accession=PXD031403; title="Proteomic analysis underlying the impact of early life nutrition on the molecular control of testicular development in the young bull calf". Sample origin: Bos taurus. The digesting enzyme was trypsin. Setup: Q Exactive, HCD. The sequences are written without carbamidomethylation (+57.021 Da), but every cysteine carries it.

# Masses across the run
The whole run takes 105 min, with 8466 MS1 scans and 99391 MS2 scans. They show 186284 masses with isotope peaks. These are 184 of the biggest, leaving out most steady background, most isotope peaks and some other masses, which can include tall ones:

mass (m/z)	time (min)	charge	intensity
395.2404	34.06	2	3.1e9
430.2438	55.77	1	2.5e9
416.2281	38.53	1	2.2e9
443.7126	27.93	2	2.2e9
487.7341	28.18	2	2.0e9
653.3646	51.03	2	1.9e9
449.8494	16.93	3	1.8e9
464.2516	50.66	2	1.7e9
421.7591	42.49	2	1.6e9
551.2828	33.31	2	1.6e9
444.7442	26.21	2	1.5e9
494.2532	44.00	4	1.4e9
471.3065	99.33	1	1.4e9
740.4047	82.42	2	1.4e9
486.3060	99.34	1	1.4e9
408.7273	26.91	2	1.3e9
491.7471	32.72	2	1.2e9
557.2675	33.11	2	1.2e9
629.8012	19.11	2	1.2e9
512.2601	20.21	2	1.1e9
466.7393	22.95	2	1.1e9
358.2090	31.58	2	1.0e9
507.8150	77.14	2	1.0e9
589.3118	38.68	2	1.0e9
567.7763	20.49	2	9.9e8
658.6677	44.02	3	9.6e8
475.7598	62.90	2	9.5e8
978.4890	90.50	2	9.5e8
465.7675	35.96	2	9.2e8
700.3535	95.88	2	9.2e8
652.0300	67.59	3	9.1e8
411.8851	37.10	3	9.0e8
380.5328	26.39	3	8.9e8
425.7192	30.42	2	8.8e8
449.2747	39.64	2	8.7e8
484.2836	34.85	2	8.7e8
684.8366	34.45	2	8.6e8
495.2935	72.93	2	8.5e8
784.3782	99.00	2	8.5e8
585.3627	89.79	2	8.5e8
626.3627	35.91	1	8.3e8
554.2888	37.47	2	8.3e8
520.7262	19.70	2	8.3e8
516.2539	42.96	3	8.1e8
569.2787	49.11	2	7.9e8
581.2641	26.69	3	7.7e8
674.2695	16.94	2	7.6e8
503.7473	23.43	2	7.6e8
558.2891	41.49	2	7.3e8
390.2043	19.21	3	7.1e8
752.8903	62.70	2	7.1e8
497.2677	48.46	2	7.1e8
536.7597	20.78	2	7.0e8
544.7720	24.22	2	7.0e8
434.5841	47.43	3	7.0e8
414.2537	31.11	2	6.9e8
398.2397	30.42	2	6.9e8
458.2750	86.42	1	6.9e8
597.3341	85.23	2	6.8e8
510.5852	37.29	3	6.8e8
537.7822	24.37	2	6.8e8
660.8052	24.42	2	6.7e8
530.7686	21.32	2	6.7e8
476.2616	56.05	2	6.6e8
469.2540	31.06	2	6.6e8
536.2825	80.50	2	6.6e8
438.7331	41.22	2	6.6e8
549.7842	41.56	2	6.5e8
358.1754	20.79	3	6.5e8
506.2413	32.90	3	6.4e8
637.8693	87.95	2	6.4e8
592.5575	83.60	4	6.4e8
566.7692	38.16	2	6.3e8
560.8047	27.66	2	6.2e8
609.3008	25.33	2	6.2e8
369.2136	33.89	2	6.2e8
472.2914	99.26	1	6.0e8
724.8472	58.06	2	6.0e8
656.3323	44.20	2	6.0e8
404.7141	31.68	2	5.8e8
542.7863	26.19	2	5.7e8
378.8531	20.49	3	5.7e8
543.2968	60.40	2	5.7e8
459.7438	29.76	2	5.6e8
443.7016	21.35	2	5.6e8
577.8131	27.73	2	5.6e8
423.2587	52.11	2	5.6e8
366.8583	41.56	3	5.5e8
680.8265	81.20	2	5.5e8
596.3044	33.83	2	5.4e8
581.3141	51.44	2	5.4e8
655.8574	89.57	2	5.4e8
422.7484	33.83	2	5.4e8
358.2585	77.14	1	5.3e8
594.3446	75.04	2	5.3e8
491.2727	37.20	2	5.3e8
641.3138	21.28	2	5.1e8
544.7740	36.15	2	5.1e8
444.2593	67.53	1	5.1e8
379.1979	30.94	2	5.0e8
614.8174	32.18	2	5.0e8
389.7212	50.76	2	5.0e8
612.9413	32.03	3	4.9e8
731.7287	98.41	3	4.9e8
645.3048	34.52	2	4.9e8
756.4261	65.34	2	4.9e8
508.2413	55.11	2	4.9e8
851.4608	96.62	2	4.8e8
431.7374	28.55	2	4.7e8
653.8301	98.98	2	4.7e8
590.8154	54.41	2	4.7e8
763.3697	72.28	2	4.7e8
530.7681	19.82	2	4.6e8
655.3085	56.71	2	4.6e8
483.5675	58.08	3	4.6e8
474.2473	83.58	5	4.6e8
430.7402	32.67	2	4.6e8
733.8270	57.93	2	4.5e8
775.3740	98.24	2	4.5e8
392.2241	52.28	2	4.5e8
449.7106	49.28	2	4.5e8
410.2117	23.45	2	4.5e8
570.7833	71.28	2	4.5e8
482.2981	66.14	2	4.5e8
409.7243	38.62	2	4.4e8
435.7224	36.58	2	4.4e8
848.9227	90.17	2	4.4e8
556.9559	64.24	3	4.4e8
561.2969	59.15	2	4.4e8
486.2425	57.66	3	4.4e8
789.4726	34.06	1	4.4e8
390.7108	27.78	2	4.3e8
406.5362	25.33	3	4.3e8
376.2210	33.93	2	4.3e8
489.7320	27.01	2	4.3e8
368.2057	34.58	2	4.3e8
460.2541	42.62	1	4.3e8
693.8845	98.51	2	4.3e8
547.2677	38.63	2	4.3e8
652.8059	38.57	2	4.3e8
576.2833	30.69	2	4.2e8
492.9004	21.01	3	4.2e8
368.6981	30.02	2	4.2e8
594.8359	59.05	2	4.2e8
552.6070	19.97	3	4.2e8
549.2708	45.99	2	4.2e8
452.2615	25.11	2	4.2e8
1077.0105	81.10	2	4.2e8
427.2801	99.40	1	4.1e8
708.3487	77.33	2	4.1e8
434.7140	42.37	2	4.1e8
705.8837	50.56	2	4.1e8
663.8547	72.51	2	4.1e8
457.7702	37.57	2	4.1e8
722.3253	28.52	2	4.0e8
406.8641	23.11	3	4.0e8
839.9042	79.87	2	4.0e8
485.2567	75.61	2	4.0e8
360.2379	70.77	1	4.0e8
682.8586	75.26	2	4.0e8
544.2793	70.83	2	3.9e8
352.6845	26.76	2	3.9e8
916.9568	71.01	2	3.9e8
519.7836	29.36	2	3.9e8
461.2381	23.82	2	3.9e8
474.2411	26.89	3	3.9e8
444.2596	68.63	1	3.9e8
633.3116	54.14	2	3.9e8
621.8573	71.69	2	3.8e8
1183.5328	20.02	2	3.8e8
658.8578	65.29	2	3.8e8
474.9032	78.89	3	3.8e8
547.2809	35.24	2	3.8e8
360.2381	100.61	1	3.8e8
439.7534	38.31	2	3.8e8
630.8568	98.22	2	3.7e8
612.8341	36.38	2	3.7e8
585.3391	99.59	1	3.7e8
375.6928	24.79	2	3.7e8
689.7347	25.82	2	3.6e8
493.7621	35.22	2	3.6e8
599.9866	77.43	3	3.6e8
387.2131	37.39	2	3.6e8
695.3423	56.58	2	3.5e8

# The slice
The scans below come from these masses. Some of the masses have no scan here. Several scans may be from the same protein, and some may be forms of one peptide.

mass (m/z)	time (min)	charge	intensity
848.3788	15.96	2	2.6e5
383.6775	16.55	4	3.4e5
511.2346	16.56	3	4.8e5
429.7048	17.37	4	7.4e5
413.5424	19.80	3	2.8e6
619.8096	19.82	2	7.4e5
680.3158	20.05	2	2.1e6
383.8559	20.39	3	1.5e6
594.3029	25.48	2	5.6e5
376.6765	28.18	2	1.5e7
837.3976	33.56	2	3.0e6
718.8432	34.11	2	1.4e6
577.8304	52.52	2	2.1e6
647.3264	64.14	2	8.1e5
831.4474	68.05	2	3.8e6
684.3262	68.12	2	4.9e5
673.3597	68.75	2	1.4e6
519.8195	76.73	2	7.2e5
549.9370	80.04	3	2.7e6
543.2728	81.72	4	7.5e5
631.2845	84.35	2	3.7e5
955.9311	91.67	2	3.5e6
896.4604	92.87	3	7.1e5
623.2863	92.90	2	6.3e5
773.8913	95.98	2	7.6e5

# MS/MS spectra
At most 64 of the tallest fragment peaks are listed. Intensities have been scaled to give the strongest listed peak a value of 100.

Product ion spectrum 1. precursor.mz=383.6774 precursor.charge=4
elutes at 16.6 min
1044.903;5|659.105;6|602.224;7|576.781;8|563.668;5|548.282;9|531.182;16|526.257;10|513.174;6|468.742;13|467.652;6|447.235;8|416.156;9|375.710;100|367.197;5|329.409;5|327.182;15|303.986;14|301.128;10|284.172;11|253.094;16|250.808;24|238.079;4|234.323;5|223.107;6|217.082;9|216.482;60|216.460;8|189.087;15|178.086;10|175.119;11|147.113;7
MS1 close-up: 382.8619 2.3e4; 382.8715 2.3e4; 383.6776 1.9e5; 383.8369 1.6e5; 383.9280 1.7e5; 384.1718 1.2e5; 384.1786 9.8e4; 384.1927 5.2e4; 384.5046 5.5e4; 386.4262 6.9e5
Marked peaks:
175.119,y1+ +R
327.182,y5++
375.710,y6++ +P
250.808,y6+++
468.742,y8++ +AD
526.257,y9++ +D
576.781,y10++ +T
367.197,y6-NH3++
223.107,a2+
189.087,internal SE-CO
217.082,internal SE
Peptide: YSETDADPHNARR (0.99)
Protein: Stearoyl-CoA desaturase 5 (SCD5, Q2KIA4)

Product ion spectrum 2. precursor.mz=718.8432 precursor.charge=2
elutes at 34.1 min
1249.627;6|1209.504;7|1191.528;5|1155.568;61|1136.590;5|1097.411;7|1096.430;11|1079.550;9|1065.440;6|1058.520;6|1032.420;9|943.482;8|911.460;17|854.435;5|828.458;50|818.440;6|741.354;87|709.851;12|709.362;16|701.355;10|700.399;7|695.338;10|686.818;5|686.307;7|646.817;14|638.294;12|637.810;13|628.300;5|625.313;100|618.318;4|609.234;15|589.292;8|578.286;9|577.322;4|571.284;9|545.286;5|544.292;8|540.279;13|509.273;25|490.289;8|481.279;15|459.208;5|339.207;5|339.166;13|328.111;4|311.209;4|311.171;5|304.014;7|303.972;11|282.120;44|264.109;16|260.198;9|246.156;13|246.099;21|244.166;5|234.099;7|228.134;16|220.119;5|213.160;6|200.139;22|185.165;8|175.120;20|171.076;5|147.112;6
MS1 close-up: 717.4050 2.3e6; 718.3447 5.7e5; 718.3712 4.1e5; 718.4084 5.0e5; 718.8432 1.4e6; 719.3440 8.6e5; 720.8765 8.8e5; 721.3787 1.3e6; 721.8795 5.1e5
Marked peaks:
175.120,y1+ +R
246.156,y2+ +A
828.458,y8+
943.482,y9+ +D
1058.520,y10+ +D
1155.568,y11+ +P
578.286,y11++
646.817,y12++ +H
282.120,b3+ +GSH
609.234,b6+ +PDD
1191.528,b12+
637.810,y12-H2O++
264.109,b3-H2O+
Peptide: GSHPDDPASVVEAR (0.99)
Protein: Dipeptidyl peptidase 2 (DPP7, A6QNX2)

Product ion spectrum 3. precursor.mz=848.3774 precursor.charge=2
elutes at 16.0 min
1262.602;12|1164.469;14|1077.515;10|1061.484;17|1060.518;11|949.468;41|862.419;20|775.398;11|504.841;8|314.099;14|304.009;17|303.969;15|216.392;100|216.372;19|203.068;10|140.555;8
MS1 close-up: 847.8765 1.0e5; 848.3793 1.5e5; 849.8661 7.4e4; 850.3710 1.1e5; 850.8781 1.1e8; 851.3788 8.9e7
Marked peaks:
775.398,y7+
862.419,y8+ +S
949.468,y9+ +S
1077.515,y10+ +Q
1262.602,y12+ +GQ
203.068,b2+ +DS
314.099,b3-H2O+
Peptide: DSETGQQSSGQENTVK at M+1 (0.90)
Protein: RLF zinc finger (RLF, E1BAS5)

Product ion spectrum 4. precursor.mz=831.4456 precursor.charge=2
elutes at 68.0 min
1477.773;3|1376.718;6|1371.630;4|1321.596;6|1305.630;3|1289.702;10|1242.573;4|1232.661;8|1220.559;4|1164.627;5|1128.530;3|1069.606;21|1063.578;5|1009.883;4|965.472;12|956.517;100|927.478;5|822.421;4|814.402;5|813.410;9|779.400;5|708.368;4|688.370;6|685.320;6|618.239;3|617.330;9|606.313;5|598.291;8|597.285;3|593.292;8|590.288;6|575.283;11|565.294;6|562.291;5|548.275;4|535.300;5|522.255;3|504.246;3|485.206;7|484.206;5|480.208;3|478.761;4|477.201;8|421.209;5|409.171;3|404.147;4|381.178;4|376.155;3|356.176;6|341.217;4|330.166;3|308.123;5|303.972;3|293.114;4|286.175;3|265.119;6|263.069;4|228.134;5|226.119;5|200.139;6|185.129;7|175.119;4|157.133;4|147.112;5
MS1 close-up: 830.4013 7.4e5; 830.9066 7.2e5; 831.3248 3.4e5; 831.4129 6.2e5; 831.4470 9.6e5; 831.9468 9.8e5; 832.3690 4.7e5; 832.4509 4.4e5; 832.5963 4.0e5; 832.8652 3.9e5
Marked peaks:
175.119,y1+ +R
956.517,y8+
478.761,y8++
1069.606,y9+ +L
535.300,y9++
1232.661,y10+ +Y
1289.702,y11+ +G
1376.718,y12+ +S
1477.773,y13+ +T
185.129,b2+ +IA
286.175,b3+ +T
593.292,b6+ +SGY
575.283,b6-H2O+
688.370,b7-H2O+
157.133,a2+
565.294,a6+
308.123,internal SGY
409.171,internal TSGY
421.209,internal SGYL
Peptide: IATSGYLPTQQDVLR (0.99)
Protein: Guanine nucleotide-binding protein subunit alpha-11 (GNA11, P38409)

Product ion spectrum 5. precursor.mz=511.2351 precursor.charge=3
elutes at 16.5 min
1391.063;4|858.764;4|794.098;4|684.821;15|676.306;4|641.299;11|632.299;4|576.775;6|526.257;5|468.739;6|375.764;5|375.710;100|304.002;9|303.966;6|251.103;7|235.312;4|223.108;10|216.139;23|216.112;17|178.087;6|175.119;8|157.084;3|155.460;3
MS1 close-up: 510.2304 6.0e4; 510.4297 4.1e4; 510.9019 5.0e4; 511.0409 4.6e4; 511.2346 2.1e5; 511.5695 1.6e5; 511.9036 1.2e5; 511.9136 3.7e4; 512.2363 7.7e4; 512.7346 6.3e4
Same neutral mass as scan 1, at another charge and at about the same time. The peaks in common include scan 1's y1+, y6++, y8++, y9++ and y10++.
Marked peaks:
175.119,y1+ +R
375.710,y6++
468.739,y8++ +AD
526.257,y9++ +D
576.775,y10++ +T
641.299,y11++ +E
684.821,y12++ +S
251.103,b2+ +YS
632.299,y11-H2O++
676.306,y12-NH3++
223.108,a2+
Peptide: YSETDADPHNARR (0.99)
Protein: Stearoyl-CoA desaturase 5 (SCD5, Q2KIA4)

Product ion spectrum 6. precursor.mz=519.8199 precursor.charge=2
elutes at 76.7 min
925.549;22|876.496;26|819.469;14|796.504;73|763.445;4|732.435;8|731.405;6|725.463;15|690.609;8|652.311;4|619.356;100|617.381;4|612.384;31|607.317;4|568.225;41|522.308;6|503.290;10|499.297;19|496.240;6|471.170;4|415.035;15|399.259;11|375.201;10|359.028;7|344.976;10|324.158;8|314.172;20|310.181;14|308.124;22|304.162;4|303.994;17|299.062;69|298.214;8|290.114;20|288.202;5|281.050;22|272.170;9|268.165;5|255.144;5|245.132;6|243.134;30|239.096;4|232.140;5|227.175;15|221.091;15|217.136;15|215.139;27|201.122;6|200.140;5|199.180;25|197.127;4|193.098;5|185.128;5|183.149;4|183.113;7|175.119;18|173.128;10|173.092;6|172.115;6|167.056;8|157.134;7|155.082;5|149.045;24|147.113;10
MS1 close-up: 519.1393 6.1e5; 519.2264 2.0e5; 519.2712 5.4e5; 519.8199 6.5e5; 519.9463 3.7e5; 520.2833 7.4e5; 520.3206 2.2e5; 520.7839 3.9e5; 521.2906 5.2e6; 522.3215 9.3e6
Marked peaks:
175.119,y1+ +R
272.170,y2+ +P
499.297,y4+ +NL
612.384,y5+ +L
725.463,y6+ +L
796.504,y7+ +A
925.549,y8+ +E
243.134,b2+ +IE
314.172,b3+ +A
255.144,y2-NH3+
215.139,a2+
298.214,internal ALL
Peptide: IEALLNLPR (0.99)
Protein: Complex I assembly factor TIMMDC1, mitochondrial (TIMMDC1, Q0II32)

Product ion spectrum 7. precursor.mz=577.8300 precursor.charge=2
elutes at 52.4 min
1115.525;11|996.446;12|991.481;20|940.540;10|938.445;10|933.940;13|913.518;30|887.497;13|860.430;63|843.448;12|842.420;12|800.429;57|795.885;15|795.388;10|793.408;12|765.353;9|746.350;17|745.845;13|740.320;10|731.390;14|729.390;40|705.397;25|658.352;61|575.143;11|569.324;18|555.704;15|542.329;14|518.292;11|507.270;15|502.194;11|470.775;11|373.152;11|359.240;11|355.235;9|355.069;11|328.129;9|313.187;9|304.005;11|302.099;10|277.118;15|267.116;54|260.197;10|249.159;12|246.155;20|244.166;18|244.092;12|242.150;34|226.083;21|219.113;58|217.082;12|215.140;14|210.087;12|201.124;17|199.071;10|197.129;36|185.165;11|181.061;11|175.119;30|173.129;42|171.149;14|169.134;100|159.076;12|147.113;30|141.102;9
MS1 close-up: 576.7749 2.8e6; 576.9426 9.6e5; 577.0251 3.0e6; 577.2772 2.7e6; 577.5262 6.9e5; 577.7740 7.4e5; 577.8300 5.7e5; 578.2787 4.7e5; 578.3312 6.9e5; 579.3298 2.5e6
Marked peaks:
175.119,y1+ +R
658.352,y6+
729.390,y7+ +A
800.429,y8+ +A
913.518,y9+ +L
242.150,b3+ +AAV
355.235,b4+ +L
569.324,prec-NH3++
Peptide: AAVLAAPSGLER (0.90)
Protein: Interferon regulatory factor 2 binding protein like (IRF2BPL, A0ABI0NYR9)

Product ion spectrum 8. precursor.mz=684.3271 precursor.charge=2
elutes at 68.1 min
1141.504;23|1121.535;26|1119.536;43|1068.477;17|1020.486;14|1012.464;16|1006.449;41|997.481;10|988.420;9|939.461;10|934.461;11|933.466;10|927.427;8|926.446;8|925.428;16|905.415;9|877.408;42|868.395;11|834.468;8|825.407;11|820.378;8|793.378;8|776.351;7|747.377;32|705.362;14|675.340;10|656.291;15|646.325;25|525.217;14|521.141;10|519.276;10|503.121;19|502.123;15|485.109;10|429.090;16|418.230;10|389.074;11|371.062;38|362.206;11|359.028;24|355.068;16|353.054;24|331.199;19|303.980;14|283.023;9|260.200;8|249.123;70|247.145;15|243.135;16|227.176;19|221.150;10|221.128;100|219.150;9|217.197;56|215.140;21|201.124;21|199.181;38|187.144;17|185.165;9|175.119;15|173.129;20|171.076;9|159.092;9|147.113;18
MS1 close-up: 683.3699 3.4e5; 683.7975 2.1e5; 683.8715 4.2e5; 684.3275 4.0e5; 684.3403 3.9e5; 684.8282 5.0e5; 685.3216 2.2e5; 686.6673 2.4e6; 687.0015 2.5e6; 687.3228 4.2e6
Marked peaks:
147.113,y1+ +K
331.199,y3+ +PS
418.230,y4+ +S
519.276,y5+ +T
705.362,y6+ +W
820.378,y7+ +D
877.408,y8+ +G
1006.449,y9+ +E
1119.536,y10+ +L
249.123,b2+ +TF
362.206,b3+ +L
988.420,y9-H2O+
221.128,a2+
159.092,imm. W
Peptide: TFLEGDWTSPSK (0.99)
Protein: Putative RNA-binding protein 15B (RBM15B, F6RM04)

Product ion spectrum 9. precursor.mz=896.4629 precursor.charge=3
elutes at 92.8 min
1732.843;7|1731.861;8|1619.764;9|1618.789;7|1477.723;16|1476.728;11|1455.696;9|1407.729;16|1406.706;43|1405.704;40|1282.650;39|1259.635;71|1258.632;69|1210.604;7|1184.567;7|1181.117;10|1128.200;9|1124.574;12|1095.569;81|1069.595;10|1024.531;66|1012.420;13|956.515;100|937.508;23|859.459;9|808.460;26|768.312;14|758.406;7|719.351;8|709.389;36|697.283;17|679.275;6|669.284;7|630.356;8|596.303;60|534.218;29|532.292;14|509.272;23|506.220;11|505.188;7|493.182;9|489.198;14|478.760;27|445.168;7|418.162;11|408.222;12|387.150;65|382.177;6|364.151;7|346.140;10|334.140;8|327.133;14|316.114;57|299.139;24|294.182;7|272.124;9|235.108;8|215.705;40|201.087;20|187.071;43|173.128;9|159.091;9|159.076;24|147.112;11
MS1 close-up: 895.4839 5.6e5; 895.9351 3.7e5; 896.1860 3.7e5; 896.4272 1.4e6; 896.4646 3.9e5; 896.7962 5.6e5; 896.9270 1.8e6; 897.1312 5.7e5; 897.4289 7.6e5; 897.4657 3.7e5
Compared with scan 4, this peptide measures about 1025.49 Da heavier. Shared peaks include scan 4's y8+, y8++ and y9+. Shifted by that mass: that scan's b2+ to 1210.604 (b10+ here), b6+ to 1618.789 (b14+ here).
Marked peaks:
630.356,y5+
758.406,y6+ +Q
859.459,y7+ +T
956.515,y8+ +P
478.760,y8++
1069.595,y9+ +L
1124.574,y20++
1181.117,y21++ +L
327.133,b2+ +YY
1210.604,b10+
1455.696,b13+ +TSG
1618.789,b14+ +Y
1731.861,b15+ +L
719.351,b13-H2O++
299.139,a2+
Peptide: YYLTDVDRIATSGYLPTQQDVLR (0.90)
Protein: Guanine nucleotide-binding protein subunit alpha-11 (GNA11, P38409)
Further peaks fit a co-eluting peptide: DAEAFYASEVLSTNFK (2+), giving y1+ 147.112, b2+ 187.071, y2+ 294.182, b3+ 316.114, b4+ 387.150, y3+ 408.222, y4+ 509.272, b5+ 534.218, y5+ 596.303, b6+ 697.283, y6+ 709.389, b7+ 768.312, y9+ 1024.531, y10+ 1095.569, y11+ 1258.632, y13+ 1476.728

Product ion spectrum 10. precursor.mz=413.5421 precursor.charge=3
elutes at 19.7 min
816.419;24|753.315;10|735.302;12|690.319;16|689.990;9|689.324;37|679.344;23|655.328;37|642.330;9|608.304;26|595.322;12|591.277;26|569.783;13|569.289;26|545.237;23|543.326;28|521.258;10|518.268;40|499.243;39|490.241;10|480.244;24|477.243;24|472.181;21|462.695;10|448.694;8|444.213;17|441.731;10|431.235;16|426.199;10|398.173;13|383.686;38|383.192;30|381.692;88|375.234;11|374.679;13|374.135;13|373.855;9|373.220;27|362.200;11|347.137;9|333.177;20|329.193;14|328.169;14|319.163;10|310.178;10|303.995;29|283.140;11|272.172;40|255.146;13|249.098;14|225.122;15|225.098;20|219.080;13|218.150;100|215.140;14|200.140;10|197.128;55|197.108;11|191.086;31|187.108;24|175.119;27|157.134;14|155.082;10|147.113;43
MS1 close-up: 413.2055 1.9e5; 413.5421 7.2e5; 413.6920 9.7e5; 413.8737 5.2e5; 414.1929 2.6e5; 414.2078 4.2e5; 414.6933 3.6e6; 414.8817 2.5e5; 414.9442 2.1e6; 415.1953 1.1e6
Marked peaks:
175.119,y1+ +R
272.172,y2+ +P
373.220,y3+ +T
543.326,y5+ +GL
816.419,y8+ +GSE
477.243,y9++ +H
569.289,y11++ +PS
753.315,b8+
255.146,y2-NH3+
735.302,b8-H2O+
Peptide: TPSHGSEGLTPR (0.99)
Protein: Cell division cycle 5-like protein (CDC5L, Q2KJC1)
Further peaks fit a co-eluting peptide: M[Oxidation]AQFDAK (2+), giving y1+ 147.113, y2+ 218.150, b2+ 219.080, y3+ 333.177, b3+ 347.137, y4+ 480.244, y5+ 608.304, y6+ 679.344

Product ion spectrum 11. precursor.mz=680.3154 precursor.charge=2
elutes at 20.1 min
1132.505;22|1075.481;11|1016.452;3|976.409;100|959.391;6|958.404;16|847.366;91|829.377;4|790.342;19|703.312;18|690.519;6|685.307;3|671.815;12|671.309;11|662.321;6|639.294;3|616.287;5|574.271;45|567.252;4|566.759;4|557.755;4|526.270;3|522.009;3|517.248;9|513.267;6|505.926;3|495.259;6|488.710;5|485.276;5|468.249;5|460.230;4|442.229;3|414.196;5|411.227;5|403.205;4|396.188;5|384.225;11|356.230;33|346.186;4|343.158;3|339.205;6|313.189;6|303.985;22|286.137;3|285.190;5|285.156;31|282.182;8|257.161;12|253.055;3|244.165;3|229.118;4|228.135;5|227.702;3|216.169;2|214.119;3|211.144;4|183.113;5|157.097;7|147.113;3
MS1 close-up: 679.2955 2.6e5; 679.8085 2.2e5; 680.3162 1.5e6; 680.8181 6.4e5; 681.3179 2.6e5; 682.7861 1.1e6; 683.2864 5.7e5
Marked peaks:
346.186,y4+
403.205,y5+ +G
460.230,y6+ +G
517.248,y7+ +G
574.271,y8+ +G
703.312,y9+ +E
790.342,y10+ +S
847.366,y11+ +G
976.409,y12+ +E
488.710,y12++
1075.481,y13+ +V
1132.505,y14+ +G
566.759,y14++
616.287,y15++ +V
228.135,b3+ +AGV
285.156,b4+ +G
384.225,b5+ +V
513.267,b6+ +E
685.307,y9-H2O+
343.158,y9-H2O++
958.404,y12-H2O+
959.391,y12-NH3+
557.755,y14-H2O++
495.259,b6-H2O+
257.161,a4+
356.230,a5+
485.276,a6+
671.309,prec-H2O++
157.097,internal GV
214.119,internal GVG
229.118,internal VE
313.189,internal GVGV
671.815,prec-H2O++ iso1
Peptide: AGVGVEGSEGGGGGGGR (0.99)
Protein: Stearoyl-CoA desaturase 5 (SCD5, Q2KIA4)

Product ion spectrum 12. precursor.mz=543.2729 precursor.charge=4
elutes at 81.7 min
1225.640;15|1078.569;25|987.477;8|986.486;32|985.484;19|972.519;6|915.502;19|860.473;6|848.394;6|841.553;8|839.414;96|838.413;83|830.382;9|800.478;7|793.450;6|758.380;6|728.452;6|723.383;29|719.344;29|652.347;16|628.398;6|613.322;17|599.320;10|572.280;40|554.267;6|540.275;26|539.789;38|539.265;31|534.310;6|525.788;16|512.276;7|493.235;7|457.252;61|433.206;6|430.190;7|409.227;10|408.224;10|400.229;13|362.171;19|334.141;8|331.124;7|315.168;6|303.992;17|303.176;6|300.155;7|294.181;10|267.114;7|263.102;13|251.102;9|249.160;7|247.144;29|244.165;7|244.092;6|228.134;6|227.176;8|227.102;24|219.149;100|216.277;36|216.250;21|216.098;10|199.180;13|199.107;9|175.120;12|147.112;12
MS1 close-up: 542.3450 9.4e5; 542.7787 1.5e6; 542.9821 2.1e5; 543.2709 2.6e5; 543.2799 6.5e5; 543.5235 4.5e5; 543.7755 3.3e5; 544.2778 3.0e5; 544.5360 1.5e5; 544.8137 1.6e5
Marked peaks:
175.120,y1+ +R
303.176,y2+ +Q
400.229,y3+ +P
457.252,y4+ +G
572.280,y5+ +D
719.344,y6+ +F
848.394,y7+ +E
227.176,b2+ +IL
800.478,b7+
915.502,b8+ +D
1078.569,b9+ +Y
539.789,b9++
1225.640,b10+ +F
613.322,b10++
554.267,y5-H2O+
830.382,y7-H2O+
199.180,a2+
Peptide: ILHSHLVDYFPEFDGPQR (0.99)
Protein: Guanine nucleotide-binding protein subunit alpha-11 (GNA11, P38409)
Further peaks fit a co-eluting peptide: VFDAIMNFK (2+), giving y1+ 147.112, b2+ 247.144, y2+ 294.181, b3+ 362.171, y3+ 408.224, b4+ 433.206, y4+ 539.265, y5+ 652.347, y6+ 723.383, y7+ 838.413, y8+ 985.484

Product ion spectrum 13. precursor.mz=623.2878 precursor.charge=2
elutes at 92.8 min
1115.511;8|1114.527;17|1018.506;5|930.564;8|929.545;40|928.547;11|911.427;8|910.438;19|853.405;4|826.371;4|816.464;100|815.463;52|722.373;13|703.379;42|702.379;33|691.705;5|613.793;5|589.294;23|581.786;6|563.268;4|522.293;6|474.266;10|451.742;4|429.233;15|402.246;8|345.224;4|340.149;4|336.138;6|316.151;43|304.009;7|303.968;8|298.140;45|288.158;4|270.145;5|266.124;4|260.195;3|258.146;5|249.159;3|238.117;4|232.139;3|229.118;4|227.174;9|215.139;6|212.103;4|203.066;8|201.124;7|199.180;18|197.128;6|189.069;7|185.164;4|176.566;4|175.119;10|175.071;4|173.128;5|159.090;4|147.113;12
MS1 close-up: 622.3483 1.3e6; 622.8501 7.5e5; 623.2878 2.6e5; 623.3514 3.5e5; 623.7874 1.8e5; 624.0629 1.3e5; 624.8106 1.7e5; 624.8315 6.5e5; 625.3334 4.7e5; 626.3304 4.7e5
Marked peaks:
147.113,y1+ +K
522.293,y4+ +FLD
722.373,y6+ +AE
853.405,y7+ +M
910.438,y8+ +G
1114.527,y10+ +GF
189.069,b2+ +MG
336.138,b3+ +F
Peptide: MGFGMAEFLDK (0.90)
Protein: Squalene synthase (FDFT1, Q32KR6)
Further peaks fit a co-eluting peptide: DSLIIIDELGR (2+), giving y1+ 175.119, b2+ 203.066, y2+ 232.139, b3+ 316.151, y3+ 345.224, b4+ 429.233, y4+ 474.266, y5+ 589.294, y6+ 702.379, y7+ 815.463, y8+ 928.547

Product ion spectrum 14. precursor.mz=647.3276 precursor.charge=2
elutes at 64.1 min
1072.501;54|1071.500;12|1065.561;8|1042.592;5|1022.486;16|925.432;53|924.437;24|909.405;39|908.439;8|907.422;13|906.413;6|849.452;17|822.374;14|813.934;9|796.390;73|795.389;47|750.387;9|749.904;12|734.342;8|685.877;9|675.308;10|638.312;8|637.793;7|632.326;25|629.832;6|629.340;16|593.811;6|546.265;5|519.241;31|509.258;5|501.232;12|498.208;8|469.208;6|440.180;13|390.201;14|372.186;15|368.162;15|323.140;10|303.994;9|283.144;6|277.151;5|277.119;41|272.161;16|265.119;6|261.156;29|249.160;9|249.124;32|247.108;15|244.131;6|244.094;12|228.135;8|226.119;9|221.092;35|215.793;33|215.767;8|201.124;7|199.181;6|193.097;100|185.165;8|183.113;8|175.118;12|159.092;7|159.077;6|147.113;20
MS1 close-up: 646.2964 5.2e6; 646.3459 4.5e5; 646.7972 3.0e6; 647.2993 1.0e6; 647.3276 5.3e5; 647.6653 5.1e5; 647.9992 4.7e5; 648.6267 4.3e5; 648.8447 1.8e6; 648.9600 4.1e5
Marked peaks:
175.118,y1+ +R
546.265,y4+ +ENQ
675.308,y5+ +E
822.374,y6+ +F
909.405,y7+ +S
1022.486,y8+ +L
159.077,b2+ +TG
272.161,b3+ +L
638.312,prec-H2O++
Peptide: TGLLSFEENQR (0.90)
Protein: Large subunit GTPase 1 homolog (LSG1, Q2YDM7)
Further peaks fit a co-eluting peptide: GYFEYIEENK (2+), giving y1+ 147.113, b2+ 221.092, y2+ 261.156, b3+ 368.162, y3+ 390.201, y4+ 519.241, y5+ 632.326, y6+ 795.389, y7+ 924.437, y8+ 1071.500

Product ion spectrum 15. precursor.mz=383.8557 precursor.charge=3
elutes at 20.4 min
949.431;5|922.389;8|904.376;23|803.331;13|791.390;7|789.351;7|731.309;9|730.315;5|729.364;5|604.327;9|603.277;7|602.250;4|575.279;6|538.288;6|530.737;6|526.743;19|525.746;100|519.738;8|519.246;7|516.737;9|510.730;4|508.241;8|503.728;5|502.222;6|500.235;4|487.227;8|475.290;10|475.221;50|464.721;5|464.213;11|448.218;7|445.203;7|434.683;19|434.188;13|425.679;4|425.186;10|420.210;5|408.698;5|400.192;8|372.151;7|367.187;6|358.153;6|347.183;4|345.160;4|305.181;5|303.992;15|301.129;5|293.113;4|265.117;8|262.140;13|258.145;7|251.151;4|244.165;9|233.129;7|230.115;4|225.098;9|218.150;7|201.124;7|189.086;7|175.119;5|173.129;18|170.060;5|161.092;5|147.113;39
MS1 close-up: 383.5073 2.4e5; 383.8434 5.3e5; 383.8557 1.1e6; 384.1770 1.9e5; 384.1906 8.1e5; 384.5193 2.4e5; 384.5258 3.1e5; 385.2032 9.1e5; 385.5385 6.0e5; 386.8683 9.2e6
Marked peaks:
147.113,y1+ +K
262.140,y2+ +D
448.218,y3+ +W
367.187,y5++ +RE
949.431,y7+ +SE
475.221,y7++
525.746,y8++ +T
201.124,b2+ +VT
502.222,b8++
516.737,y8-H2O++
173.129,a2+
575.279,prec++
Peptide: VTSEREWDK (0.99)
Protein: Squalene synthase (FDFT1, Q32KR6)

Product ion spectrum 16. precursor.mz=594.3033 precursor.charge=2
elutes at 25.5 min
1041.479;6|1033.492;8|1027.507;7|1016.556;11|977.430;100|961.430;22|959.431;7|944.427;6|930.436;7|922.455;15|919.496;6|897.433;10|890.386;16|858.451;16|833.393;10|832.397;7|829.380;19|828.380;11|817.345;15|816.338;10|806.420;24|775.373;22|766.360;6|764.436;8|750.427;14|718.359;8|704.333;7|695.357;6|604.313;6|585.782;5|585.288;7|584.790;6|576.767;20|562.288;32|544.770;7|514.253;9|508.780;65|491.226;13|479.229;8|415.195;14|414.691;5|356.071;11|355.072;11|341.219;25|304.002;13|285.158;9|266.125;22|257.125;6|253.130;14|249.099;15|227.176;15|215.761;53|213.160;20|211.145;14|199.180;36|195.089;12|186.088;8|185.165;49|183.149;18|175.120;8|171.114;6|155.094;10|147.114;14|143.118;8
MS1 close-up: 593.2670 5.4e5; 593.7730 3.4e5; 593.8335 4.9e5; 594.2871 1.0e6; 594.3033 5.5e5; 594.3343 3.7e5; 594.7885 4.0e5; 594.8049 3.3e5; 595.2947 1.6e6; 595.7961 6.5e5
Marked peaks:
147.114,y1+ +K
341.219,y3+ +PP
704.333,y6+ +DTM[Oxidation]
832.397,y7+ +Q
961.430,y8+ +E
227.176,b2+ +II
944.427,b8+
1041.479,b9+ +P
897.433,y8-CH4SO+
829.380,b7-H2O+
199.180,a2+
585.288,prec-H2O++
585.782,prec-NH3++
Peptide: IIEQDTM[Oxidation]PPK (0.99)
Protein: a variant or close relative of RNA helicase (DDX3X, A0AAA9TWX8)

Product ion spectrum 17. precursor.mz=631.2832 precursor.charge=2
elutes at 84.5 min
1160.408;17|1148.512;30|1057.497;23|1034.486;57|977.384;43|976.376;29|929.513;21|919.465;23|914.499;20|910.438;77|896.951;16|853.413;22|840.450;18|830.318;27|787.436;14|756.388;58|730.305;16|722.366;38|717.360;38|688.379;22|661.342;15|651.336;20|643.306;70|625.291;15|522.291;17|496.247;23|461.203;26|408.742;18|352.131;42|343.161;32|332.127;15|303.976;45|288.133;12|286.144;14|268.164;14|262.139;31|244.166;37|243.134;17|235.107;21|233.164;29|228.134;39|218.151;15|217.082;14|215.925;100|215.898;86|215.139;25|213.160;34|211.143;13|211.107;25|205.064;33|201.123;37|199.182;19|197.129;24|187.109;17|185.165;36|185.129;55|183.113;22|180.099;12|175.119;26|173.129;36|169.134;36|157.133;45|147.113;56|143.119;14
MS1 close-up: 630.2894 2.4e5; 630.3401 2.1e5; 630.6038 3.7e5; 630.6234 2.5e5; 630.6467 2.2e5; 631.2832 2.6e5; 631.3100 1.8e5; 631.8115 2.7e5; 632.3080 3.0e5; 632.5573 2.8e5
Relative to scan 13, the neutral mass is about 15.99 Da heavier. The peaks in common include scan 13's y1+, y4+, y6+, y7+ and y8+. Moved by the same mass: scan 13's b2+ to 205.064, b3+ to 352.131.
Marked peaks:
147.113,y1+ +K
262.139,y2+ +D
522.291,y4+ +FL
651.336,y5+ +E
722.366,y6+ +A
853.413,y7+ +M
910.438,y8+ +G
1057.497,y9+ +F
205.064,b2+ +M[Oxidation]G
352.131,b3+ +F
288.133,b3-CH4SO+
Peptide: M[Oxidation]GFGMAEFLDK (0.99)
Protein: Squalene synthase (FDFT1, Q32KR6)

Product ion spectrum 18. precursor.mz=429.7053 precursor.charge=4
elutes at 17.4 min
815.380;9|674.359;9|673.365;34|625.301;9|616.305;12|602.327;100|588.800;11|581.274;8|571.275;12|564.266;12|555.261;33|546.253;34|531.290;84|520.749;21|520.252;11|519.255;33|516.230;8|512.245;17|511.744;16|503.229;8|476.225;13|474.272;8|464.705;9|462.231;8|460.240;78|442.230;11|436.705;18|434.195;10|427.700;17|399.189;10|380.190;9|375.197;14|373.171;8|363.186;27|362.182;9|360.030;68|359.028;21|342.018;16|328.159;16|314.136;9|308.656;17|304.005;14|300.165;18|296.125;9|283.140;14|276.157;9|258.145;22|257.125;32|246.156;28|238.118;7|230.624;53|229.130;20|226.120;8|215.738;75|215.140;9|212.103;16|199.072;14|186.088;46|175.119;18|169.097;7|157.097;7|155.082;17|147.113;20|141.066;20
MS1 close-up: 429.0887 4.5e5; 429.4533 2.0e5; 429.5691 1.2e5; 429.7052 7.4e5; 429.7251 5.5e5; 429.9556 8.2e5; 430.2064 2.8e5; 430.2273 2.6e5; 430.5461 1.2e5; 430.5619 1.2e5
Marked peaks:
147.113,y1+ +K
276.157,y2+ +E
363.186,y3+ +S
460.240,y4+ +P
230.624,y4++
380.190,b3+ +ELH
581.274,b5+ +NS
815.380,b7+ +PH
436.705,b8++ +G
520.749,b10++ +PA
564.266,b11++ +S
258.145,y2-H2O+
442.230,y4-H2O+
571.275,y5-H2O+
362.182,b3-H2O+
476.225,b4-H2O+
399.189,b7-H2O++
427.700,b8-H2O++
511.744,b10-H2O++
555.261,b11-H2O++
215.140,a2+
226.120,internal GPA
296.125,internal SEP-H2O
314.136,internal SEP
512.245,b10-H2O++ iso1
Peptide: ELHNSPHGPASEPSEK (0.99)
Protein: BTB/POZ domain-containing protein KCTD5 (KCTD5, A5PKG7)
Further peaks fit a co-eluting peptide: GGAAAGVEAR (2+), giving y1+ 175.119, b3+ 186.088, y2+ 246.156, b4+ 257.125, b5+ 328.159, y3+ 375.197, y5+ 531.290, y6+ 602.327, y7+ 673.365

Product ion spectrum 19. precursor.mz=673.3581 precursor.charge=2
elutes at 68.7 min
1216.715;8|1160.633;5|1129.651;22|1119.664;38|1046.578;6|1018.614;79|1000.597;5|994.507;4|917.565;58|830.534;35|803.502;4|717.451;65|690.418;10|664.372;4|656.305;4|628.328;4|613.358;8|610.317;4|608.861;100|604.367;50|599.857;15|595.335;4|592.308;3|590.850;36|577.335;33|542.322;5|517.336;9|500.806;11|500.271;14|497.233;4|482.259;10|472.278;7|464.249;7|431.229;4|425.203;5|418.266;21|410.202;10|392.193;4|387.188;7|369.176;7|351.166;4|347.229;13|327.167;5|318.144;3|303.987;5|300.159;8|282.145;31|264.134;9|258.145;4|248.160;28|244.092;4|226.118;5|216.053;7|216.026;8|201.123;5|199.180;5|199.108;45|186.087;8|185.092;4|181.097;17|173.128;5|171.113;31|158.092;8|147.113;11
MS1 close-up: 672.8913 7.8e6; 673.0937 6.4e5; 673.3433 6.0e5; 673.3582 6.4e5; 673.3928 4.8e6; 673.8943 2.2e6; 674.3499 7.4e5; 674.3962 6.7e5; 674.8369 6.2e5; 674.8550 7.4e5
Marked peaks:
147.113,y1+ +K
577.335,y5+
690.418,y6+ +L
803.502,y7+ +L
1046.578,y9+ +EN
1160.633,y10+ +N
186.087,b2+ +NA
656.305,b6+
158.092,a2+
Peptide: NANENLLPGYLK (0.50) or something unlisted (0.50)
Protein: Serine beta-lactamase-like protein LACTB, mitochondrial (LACTB, P83095), if the peptide is right

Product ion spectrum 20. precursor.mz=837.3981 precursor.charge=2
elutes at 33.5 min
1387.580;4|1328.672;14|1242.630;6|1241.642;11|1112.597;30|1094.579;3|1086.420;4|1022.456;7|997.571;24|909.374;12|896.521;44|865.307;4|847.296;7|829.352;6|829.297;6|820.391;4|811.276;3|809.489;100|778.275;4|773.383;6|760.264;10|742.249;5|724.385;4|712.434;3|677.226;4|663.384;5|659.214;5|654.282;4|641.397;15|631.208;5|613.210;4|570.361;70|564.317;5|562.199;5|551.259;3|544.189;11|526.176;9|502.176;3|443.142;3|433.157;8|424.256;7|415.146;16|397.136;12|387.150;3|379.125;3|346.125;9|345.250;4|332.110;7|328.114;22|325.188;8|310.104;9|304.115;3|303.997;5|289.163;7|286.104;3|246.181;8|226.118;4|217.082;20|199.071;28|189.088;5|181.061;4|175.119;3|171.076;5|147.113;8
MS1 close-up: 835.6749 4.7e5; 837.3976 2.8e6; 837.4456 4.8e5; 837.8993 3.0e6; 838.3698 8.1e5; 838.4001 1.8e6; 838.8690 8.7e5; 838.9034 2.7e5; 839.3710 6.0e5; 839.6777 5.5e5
Marked peaks:
147.113,y1+ +K
246.181,y2+ +V
345.250,y3+ +V
570.361,y5+ +PQ
641.397,y6+ +A
712.434,y7+ +A
809.489,y8+ +P
896.521,y9+ +S
997.571,y10+ +T
1112.597,y11+ +D
1241.642,y12+ +E
1328.672,y13+ +S
217.082,b2+ +ES
346.125,b3+ +E
433.157,b4+ +S
562.199,b5+ +E
677.226,b6+ +D
778.275,b7+ +T
865.307,b8+ +S
1094.579,y11-H2O+
199.071,b2-H2O+
328.114,b3-H2O+
415.146,b4-H2O+
544.189,b5-H2O+
659.214,b6-H2O+
760.264,b7-H2O+
847.296,b8-H2O+
1086.420,b11-H2O+
189.088,a2+
226.118,internal PQ
286.104,internal SES-H2O
304.115,internal SES
325.188,internal PQV
332.110,internal SED
424.256,internal PQVV
564.317,internal PAAPQV
Peptide: ESESEDTSPAAPQVVK (0.99)
Protein: H/ACA ribonucleoprotein complex subunit DKC1 (DKC1, A7YWH5)

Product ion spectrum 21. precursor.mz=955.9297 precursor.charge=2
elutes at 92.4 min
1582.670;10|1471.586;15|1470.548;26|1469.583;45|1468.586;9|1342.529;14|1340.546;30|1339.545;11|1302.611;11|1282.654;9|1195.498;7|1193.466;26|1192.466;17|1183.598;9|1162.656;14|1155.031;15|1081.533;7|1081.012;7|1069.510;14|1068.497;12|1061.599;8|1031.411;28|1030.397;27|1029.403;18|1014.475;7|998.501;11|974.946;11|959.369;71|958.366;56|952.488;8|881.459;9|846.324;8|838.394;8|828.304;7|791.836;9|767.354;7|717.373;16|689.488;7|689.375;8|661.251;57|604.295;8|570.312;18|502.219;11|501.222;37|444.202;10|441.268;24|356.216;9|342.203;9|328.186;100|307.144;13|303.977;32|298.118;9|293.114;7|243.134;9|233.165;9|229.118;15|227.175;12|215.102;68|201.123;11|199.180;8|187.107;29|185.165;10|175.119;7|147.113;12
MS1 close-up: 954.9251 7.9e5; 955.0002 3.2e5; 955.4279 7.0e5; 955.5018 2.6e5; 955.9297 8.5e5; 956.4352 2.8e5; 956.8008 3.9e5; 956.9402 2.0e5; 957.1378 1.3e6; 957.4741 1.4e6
Marked peaks: -
Peptide: no reliable match

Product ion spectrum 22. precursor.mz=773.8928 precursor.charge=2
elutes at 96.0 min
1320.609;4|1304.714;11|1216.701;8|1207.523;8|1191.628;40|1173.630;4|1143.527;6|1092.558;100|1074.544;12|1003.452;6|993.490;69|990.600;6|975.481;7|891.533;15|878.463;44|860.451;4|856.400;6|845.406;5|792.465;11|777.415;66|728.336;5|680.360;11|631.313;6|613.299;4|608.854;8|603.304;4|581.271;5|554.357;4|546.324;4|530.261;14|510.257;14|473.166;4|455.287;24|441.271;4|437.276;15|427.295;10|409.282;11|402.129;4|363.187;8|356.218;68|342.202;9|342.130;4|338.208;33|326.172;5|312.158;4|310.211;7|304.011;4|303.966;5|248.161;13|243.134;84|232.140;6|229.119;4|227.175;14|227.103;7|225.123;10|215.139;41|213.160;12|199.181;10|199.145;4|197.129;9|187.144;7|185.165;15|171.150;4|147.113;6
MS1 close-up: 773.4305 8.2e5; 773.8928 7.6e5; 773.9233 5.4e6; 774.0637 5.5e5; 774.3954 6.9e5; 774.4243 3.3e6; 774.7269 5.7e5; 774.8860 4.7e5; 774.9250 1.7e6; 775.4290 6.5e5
Marked peaks:
232.140,y2+ +GR
581.271,y5+ +AYD
728.336,y6+ +F
856.400,y7+ +Q
1207.523,y10+ +GFM[Oxidation]
1320.609,y11+ +L
227.175,b2+ +LL
1143.527,y10-CH4SO+
199.181,a2+
Peptide: LLLGFM[Oxidation]QFAYDGR (0.90)
Protein: MHC class I molecule (D18.3, Q95395)
Further peaks fit a co-eluting peptide: ELLVVDTPGLFDTK (2+), giving y1+ 147.113, b2+ 243.134, y2+ 248.161, b3+ 356.218, y3+ 363.187, b4+ 455.287, y4+ 510.257, b5+ 554.357, y6+ 680.360, y7+ 777.415, y8+ 878.463, y9+ 993.490, y10+ 1092.558, y11+ 1191.628, y12+ 1304.714

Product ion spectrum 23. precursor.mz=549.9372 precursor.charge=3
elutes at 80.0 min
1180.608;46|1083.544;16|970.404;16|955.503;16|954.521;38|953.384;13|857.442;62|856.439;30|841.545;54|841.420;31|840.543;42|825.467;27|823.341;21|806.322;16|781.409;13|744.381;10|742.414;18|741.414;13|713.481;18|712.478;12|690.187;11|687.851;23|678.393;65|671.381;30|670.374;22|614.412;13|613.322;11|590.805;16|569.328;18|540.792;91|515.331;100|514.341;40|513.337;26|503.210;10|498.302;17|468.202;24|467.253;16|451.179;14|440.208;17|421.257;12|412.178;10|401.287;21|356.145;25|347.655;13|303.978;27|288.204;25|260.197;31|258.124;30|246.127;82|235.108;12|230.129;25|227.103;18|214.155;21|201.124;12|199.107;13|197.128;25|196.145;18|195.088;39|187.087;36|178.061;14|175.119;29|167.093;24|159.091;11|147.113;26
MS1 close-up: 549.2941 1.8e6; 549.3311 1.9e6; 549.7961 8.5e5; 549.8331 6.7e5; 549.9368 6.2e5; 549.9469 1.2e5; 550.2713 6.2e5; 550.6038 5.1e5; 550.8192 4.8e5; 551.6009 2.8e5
Marked peaks:
175.119,y1+ +R
288.204,y2+ +L
401.287,y3+ +L
515.331,y4+ +N
678.393,y5+ +Y
825.467,y6+ +F
954.521,y7+ +E
1083.544,y8+ +E
1180.608,y9+ +P
590.805,y9++
687.851,y11++ +GH
744.381,y12++ +L
468.202,b4+
347.655,b6++ +PE
823.341,b7+ +E
412.178,b7++
970.404,b8+ +F
498.302,y4-NH3+
246.127,a2+
440.208,a4+
356.145,internal PEE
Peptide: CLGHPEEFYNLLR (0.99)
Protein: Squalene synthase (FDFT1, Q32KR6)

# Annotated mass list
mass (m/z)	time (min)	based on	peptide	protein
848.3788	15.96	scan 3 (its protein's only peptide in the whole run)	DSETGQQSSGQENTVK at M+1	RLF (rests on one peptide)
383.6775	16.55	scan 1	YSETDADPHNARR	SCD5
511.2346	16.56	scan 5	YSETDADPHNARR	SCD5
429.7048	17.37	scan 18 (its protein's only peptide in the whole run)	ELHNSPHGPASEPSEK	KCTD5 (rests on one peptide)
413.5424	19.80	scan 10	TPSHGSEGLTPR	CDC5L
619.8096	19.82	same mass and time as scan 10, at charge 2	TPSHGSEGLTPR	CDC5L
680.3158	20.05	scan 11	AGVGVEGSEGGGGGGGR	SCD5
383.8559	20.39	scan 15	VTSEREWDK	FDFT1
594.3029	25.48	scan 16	IIEQDTM[Oxidation]PPK	a variant or close relative of DDX3X
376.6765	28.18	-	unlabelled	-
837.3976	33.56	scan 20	ESESEDTSPAAPQVVK	DKC1
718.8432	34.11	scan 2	GSHPDDPASVVEAR	DPP7
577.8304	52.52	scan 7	AAVLAAPSGLER	IRF2BPL
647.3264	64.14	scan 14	TGLLSFEENQR	LSG1
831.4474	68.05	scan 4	IATSGYLPTQQDVLR	GNA11
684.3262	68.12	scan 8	TFLEGDWTSPSK	RBM15B
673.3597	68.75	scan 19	NANENLLPGYLK (only a guess)	LACTB, if the peptide is right
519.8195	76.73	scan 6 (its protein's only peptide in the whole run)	IEALLNLPR	TIMMDC1 (rests on one peptide)
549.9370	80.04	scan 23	CLGHPEEFYNLLR	FDFT1
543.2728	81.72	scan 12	ILHSHLVDYFPEFDGPQR	GNA11
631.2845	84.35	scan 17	M[Oxidation]GFGMAEFLDK	FDFT1
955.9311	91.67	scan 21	unlabelled	-
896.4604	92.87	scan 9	YYLTDVDRIATSGYLPTQQDVLR	GNA11
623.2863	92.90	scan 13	MGFGMAEFLDK	FDFT1
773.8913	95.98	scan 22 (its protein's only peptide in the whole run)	LLLGFM[Oxidation]QFAYDGR	D18.3 (rests on one peptide)

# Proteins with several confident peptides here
- Scans 1, 5 and 11: 2 peptides of Stearoyl-CoA desaturase 5 (SCD5, Q2KIA4). These scans cover residues 22-38 and 142-154 of its 335 residues.
- Scans 4, 9 and 12: 3 peptides of Guanine nucleotide-binding protein subunit alpha-11 (GNA11, P38409). These scans cover residues 159-181 and 283-300 of its 359 residues.
- Scans 13, 15, 17 and 23: 3 peptides of Squalene synthase (FDFT1, Q32KR6). These scans cover residues 6-18, 150-160 and 162-170 of its 417 residues.